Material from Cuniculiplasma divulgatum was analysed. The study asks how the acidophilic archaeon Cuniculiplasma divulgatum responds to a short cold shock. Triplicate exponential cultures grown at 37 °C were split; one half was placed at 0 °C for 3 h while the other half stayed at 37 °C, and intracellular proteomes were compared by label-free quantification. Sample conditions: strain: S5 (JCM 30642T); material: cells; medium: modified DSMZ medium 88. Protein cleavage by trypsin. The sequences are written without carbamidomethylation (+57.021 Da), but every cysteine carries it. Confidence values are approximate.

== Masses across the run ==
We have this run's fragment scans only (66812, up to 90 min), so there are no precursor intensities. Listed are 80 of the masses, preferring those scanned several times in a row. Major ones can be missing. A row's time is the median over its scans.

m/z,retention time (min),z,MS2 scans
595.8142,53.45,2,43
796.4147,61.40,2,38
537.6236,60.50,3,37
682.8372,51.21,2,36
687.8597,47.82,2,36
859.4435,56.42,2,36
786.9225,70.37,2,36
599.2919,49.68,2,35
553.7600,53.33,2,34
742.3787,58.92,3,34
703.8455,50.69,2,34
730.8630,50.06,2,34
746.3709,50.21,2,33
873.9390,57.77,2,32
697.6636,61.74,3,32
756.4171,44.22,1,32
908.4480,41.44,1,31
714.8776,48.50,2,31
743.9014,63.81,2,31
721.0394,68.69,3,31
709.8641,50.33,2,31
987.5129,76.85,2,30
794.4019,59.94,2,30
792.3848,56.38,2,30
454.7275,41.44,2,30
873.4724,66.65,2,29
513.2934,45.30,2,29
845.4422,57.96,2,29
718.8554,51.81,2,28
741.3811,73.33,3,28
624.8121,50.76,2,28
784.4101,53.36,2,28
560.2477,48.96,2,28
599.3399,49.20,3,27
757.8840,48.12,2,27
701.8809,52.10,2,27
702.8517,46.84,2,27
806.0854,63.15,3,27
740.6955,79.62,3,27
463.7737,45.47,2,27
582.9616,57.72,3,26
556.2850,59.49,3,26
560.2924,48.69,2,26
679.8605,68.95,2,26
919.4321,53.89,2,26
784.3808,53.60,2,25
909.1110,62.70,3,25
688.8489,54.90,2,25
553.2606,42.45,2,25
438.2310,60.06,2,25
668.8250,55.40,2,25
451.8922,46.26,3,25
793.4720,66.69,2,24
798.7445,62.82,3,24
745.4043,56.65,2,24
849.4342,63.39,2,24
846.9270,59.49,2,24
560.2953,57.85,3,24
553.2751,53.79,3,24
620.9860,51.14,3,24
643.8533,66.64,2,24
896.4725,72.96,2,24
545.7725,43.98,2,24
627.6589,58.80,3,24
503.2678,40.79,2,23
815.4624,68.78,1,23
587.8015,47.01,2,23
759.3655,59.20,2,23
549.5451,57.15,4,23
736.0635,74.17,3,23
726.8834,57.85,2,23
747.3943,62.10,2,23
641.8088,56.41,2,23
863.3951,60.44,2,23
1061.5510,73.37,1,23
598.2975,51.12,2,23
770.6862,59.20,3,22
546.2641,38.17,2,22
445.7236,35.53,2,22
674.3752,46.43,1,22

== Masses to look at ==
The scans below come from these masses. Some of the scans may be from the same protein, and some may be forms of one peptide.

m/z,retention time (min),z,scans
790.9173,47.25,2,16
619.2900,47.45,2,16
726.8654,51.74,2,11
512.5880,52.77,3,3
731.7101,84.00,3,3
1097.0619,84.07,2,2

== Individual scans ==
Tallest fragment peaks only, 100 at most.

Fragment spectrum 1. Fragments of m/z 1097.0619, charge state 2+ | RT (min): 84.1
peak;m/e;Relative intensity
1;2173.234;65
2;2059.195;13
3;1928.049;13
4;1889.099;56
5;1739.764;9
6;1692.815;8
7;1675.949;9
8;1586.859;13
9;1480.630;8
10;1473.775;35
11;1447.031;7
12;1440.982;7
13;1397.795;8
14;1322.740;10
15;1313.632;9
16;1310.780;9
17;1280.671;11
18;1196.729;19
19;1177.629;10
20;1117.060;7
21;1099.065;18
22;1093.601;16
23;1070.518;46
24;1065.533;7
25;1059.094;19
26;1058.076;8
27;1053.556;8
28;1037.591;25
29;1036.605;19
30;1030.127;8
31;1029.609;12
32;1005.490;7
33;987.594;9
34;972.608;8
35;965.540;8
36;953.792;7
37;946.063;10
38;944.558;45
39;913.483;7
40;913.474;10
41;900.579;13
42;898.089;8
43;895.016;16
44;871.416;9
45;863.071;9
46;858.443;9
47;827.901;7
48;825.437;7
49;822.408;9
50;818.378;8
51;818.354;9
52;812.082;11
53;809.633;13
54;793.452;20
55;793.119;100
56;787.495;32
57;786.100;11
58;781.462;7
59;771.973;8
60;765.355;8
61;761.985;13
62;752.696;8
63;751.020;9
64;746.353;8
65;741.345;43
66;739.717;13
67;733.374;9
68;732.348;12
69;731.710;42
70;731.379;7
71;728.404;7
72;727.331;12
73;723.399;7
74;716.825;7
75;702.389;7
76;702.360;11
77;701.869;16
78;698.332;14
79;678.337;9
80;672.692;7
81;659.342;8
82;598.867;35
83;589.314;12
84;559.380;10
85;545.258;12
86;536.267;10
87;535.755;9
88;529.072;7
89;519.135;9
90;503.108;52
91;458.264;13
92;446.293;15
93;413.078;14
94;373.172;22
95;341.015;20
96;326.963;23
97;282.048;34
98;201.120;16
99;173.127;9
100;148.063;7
Matched peaks: {"201.120": "y2-NH3", "545.258": "y5", "728.404": "b7", "733.374": "y13 2+", "825.437": "y15 2+", "913.474": "b9", "1070.518": "y9", "1280.671": "y11"}
Best hit: DPAIFALANPLPEIWPDDAK, probable
From: Malate dehydrogenase (Oxaloacetate-decarboxylating) (CPM_0835, A0A1N5U7K4)

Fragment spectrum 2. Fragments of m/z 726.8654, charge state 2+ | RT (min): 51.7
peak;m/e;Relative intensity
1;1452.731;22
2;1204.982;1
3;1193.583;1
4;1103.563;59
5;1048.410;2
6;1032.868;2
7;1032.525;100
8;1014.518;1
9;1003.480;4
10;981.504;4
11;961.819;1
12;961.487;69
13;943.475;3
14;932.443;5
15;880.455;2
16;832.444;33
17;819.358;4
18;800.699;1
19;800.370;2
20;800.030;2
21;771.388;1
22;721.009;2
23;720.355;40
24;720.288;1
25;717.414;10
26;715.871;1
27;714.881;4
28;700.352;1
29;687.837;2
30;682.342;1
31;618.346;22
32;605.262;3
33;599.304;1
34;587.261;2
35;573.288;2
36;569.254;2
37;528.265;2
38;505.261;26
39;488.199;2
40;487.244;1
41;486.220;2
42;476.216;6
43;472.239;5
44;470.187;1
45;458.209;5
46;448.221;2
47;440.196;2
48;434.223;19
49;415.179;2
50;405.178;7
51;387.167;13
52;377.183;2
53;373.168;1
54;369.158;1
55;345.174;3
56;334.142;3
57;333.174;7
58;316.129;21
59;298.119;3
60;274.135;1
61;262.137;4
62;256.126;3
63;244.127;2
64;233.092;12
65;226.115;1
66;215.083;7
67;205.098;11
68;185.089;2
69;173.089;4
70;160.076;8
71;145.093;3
Matched peaks: {"472.239": "y4", "573.288": "y5", "880.455": "b8", "981.504": "b9", "1193.583": "b11", "1452.731": "precursor"}
Best hit: TAHNITEITPDLQ, uncertain
From: Predicted small metal-binding protein (CSP5_1921, A0A1N5WP04), if the peptide is right

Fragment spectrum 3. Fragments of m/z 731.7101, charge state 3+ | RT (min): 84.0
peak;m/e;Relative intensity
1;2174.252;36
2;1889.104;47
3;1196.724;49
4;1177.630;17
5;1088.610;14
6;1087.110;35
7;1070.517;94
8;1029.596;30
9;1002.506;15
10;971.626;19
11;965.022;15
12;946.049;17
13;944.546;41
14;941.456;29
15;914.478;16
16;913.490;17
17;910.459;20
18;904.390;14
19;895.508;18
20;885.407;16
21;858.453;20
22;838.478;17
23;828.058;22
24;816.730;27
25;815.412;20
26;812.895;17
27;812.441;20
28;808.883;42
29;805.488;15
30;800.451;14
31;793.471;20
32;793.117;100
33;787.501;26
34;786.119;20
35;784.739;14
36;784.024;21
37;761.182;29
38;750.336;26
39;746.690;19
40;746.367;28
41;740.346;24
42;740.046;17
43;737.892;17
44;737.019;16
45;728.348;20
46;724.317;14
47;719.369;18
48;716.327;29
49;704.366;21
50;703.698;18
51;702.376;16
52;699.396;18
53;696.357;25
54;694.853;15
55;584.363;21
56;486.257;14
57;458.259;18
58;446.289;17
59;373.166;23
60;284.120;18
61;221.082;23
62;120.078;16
Matched peaks: {"284.120": "b3", "913.490": "b9", "1070.517": "y9"}
Best hit: DPAIFALANPLPEIWPDDAK, uncertain
From: Malate dehydrogenase (Oxaloacetate-decarboxylating) (CPM_0835, A0A1N5U7K4), if the peptide is right

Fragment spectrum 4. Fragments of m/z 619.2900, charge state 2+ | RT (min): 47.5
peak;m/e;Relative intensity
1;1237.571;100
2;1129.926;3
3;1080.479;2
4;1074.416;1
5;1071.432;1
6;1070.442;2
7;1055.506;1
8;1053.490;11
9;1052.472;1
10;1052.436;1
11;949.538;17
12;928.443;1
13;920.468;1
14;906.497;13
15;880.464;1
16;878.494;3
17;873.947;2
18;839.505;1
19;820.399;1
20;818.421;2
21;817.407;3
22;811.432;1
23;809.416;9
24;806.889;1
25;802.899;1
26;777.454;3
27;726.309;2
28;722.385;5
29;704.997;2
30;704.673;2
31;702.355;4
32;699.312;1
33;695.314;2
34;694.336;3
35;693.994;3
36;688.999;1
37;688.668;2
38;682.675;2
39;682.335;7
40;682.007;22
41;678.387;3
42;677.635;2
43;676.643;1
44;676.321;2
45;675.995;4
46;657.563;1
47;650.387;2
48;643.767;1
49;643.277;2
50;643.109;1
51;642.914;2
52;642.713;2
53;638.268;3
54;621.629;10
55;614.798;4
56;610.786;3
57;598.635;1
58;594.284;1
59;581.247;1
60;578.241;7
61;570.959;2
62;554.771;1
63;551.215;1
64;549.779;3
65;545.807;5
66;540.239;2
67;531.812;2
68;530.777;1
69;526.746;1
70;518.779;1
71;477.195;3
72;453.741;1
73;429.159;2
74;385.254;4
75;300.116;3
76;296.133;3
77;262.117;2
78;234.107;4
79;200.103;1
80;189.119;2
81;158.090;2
Matched peaks: {"158.090": "y1-NH3", "300.116": "b3", "429.159": "b4", "610.786": "precursor-NH3 2+", "722.385": "y6", "809.416": "y7", "1053.490": "y9", "1237.571": "precursor"}
Best hit: SPDESFELTGR, probable
From: Malate dehydrogenase (Oxaloacetate-decarboxylating) (CPM_0835, A0A1N5U7K4)

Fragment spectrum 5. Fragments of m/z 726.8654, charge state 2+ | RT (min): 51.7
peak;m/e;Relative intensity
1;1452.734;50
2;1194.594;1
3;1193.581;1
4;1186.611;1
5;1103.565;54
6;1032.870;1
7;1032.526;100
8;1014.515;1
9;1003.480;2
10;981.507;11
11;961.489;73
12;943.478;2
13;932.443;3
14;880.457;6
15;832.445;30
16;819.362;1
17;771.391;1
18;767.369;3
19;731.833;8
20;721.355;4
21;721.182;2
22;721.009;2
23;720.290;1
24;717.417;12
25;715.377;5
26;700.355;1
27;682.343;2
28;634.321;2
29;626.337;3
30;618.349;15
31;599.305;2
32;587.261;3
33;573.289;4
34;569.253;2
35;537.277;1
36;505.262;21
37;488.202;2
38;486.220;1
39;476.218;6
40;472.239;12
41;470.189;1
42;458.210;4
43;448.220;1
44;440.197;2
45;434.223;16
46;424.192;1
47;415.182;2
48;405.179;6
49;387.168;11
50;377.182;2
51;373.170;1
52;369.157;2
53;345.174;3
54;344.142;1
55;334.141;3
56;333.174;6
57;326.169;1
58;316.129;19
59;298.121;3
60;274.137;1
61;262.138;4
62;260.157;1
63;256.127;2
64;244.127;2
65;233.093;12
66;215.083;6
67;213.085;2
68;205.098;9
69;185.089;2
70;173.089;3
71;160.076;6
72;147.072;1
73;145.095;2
Matched peaks: {"145.095": "a2", "173.089": "b2", "260.157": "y2", "424.192": "b4", "472.239": "y4", "537.277": "b5", "573.289": "y5", "767.369": "b7", "880.457": "b8", "981.507": "b9", "1193.581": "b11", "1194.594": "b11 13C", "1452.734": "precursor"}
Best hit: TAHNITEITPDLQ, favoured
From: Predicted small metal-binding protein (CSP5_1921, A0A1N5WP04), if the peptide is right

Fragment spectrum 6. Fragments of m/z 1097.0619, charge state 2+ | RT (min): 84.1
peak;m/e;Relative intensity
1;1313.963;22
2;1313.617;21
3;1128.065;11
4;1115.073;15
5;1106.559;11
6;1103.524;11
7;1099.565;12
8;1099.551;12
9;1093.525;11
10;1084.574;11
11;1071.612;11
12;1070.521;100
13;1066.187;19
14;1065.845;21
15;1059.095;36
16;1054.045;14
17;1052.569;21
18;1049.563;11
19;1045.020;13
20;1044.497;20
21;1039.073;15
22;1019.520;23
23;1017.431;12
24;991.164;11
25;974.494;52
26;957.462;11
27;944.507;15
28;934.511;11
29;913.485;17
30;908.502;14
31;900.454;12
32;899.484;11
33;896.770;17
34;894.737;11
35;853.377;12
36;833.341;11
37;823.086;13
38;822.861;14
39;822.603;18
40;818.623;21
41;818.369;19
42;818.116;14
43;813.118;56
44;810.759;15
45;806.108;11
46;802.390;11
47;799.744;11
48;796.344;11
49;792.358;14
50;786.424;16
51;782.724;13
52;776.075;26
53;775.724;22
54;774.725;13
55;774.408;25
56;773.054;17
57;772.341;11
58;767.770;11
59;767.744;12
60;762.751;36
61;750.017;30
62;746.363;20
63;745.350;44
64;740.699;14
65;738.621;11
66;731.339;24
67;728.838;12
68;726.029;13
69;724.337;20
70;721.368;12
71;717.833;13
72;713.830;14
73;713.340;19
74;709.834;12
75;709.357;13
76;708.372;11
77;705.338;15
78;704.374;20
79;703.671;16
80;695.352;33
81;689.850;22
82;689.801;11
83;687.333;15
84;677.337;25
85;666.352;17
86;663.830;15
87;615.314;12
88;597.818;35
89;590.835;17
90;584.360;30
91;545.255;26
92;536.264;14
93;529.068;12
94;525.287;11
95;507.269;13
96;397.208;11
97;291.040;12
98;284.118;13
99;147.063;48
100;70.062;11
Same precursor as scan 1 and at about the same time. The peaks in common include that scan's b9, y5 and y9.
Matched peaks: {"397.208": "b4", "545.255": "y5", "615.314": "b6", "731.339": "y6", "913.485": "b9", "1070.521": "y9"}
Best hit: DPAIFALANPLPEIWPDDAK, probable
From: Malate dehydrogenase (Oxaloacetate-decarboxylating) (CPM_0835, A0A1N5U7K4)

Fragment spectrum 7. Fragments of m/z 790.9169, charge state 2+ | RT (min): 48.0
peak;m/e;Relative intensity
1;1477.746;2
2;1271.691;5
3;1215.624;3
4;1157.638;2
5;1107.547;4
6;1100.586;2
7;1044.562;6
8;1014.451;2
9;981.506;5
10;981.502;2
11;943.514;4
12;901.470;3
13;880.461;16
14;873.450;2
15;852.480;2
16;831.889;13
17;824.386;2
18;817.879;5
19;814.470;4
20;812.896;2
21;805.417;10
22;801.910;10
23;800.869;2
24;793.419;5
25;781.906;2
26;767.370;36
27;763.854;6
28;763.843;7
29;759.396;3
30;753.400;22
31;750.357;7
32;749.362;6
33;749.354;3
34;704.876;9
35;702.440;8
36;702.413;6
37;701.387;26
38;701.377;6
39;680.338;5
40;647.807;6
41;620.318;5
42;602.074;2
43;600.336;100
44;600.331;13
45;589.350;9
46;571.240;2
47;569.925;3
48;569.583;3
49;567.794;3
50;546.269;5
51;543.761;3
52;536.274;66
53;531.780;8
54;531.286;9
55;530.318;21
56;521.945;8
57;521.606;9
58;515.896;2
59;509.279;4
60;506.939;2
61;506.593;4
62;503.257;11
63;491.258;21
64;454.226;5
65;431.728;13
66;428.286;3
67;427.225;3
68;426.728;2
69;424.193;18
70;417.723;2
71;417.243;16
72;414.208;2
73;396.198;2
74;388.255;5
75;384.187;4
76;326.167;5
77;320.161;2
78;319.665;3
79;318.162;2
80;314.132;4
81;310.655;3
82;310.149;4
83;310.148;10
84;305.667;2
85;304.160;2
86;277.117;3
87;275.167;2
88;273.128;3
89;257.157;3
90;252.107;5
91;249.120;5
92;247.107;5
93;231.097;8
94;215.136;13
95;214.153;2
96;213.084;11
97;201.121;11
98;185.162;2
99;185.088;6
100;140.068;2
Matched peaks: {"275.167": "y2", "310.149": "b3", "384.187": "b7 2+", "388.255": "y3", "396.198": "a4", "424.193": "b4", "431.728": "b8-H2O 2+", "491.258": "b9 2+", "600.336": "y5", "620.318": "b6-H2O", "701.387": "y6", "704.876": "y12 2+", "749.354": "b7-H2O", "767.370": "b7", "781.906": "precursor-H2O 2+", "814.470": "y7", "880.461": "b8", "943.514": "y8", "981.502": "b9", "1044.562": "y9", "1157.638": "y10", "1271.691": "y11"}
Best hit: TAHNITEITPDLQK, secure
From: Predicted small metal-binding protein (CSP5_1921, A0A1N5WP04)

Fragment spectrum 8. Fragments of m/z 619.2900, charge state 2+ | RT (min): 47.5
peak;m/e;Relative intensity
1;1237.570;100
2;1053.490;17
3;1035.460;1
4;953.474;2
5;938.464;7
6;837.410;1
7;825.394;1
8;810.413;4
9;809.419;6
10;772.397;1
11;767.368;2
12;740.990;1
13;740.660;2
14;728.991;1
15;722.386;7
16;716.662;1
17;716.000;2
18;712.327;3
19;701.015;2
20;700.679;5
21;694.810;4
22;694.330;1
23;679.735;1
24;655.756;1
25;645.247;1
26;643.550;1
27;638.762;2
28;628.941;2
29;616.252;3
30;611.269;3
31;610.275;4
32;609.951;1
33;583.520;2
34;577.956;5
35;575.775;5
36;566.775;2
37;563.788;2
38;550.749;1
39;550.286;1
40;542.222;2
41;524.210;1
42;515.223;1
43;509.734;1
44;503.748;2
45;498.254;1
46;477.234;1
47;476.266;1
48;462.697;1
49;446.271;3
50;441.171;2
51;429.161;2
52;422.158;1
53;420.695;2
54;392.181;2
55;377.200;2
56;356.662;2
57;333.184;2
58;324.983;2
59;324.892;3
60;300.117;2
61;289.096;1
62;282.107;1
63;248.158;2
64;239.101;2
The same precursor as scan 4 and at about the same time. Recurring here: scan 4's b3, b4, y6, y7 and y9.
Matched peaks: {"282.107": "b3-H2O", "300.117": "b3", "333.184": "y3", "429.161": "b4", "446.271": "y4", "477.234": "internal SFEL", "566.775": "y10-H2O 2+", "575.775": "y10 2+", "610.275": "precursor-H2O 2+", "645.247": "b6-H2O", "722.386": "y6", "809.419": "y7", "938.464": "y8", "1053.490": "y9", "1237.570": "precursor"}
Best hit: SPDESFELTGR, secure
From: Malate dehydrogenase (Oxaloacetate-decarboxylating) (CPM_0835, A0A1N5U7K4)

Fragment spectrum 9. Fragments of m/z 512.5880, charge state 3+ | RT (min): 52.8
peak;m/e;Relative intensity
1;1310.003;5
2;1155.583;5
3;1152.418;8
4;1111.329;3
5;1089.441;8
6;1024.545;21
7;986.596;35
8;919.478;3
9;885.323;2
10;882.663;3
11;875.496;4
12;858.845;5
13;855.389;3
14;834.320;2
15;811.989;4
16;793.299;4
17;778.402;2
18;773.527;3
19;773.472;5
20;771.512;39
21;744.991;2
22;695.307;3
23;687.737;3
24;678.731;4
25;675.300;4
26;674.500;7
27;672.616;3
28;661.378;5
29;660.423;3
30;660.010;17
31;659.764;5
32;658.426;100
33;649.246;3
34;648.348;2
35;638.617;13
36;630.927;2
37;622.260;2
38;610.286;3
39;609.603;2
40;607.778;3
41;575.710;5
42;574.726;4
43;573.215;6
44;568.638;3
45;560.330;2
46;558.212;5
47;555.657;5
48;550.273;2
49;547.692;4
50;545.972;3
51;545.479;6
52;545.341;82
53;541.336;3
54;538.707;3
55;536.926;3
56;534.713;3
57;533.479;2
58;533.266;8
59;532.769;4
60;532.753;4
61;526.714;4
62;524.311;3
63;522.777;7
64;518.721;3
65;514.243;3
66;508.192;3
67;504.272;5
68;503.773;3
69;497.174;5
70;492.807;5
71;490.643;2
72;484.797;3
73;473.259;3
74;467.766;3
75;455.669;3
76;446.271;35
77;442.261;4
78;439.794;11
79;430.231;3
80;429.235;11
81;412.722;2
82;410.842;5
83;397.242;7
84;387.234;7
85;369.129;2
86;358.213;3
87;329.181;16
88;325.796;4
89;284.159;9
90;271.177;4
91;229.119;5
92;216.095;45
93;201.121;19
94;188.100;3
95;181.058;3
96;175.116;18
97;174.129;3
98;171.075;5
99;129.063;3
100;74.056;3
Matched peaks: -
Best hit: no confident match

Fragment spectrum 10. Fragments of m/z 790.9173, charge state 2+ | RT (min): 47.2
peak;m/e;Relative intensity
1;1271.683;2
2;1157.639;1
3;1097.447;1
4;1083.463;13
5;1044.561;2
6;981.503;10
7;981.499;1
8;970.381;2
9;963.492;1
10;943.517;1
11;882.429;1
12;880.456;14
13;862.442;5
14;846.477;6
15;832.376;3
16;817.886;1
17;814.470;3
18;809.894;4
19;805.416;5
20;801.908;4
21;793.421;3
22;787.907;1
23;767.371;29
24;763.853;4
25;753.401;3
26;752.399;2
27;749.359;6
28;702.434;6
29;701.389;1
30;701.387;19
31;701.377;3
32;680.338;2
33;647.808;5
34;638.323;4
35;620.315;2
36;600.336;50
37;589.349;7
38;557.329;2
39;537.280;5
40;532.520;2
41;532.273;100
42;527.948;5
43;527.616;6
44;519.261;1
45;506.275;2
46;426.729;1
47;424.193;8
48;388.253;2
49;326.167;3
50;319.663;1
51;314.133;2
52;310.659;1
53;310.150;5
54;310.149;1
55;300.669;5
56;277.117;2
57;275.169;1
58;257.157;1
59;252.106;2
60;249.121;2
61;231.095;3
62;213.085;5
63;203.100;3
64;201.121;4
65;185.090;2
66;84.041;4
Same precursor as scan 7. Shared peaks include scan 7's y3, y5, y6, y7, y8, y9, y10 and y11.
Matched peaks: {"275.169": "y2", "310.150": "b3", "314.133": "internal TPD", "388.253": "y3", "424.193": "b4", "519.261": "b5-H2O", "537.280": "b5", "600.336": "y5", "620.315": "b6-H2O", "638.323": "b6", "701.387": "y6", "749.359": "b7-H2O", "767.371": "b7", "814.470": "y7", "862.442": "b8-H2O", "880.456": "b8", "943.517": "y8", "963.492": "b9-H2O", "981.499": "b9", "1044.561": "y9", "1157.639": "y10", "1271.683": "y11"}
Best hit: TAHNITEITPDLQK, secure
From: Predicted small metal-binding protein (CSP5_1921, A0A1N5WP04)

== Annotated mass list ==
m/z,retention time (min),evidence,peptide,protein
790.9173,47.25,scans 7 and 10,TAHNITEITPDLQK,Predicted small metal-binding protein (A0A1N5WP04)
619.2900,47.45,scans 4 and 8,SPDESFELTGR,Malate dehydrogenase (Oxaloacetate-decarboxylating) (A0A1N5U7K4)
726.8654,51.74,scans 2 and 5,TAHNITEITPDLQ (uncertain),"Predicted small metal-binding protein (A0A1N5WP04), if the peptide is right"
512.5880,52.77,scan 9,unknown,-
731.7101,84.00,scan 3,DPAIFALANPLPEIWPDDAK (uncertain),"Malate dehydrogenase (Oxaloacetate-decarboxylating) (A0A1N5U7K4), if the peptide is right"
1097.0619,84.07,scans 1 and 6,DPAIFALANPLPEIWPDDAK,Malate dehydrogenase (Oxaloacetate-decarboxylating) (A0A1N5U7K4)

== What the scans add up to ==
- Scans 1, 4, 6 and 8: 2 peptides of Malate dehydrogenase (Oxaloacetate-decarboxylating) (CPM_0835, A0A1N5U7K4). These scans cover residues 57-67 and 294-313 of its 444 residues. Scan 3 may belong here too.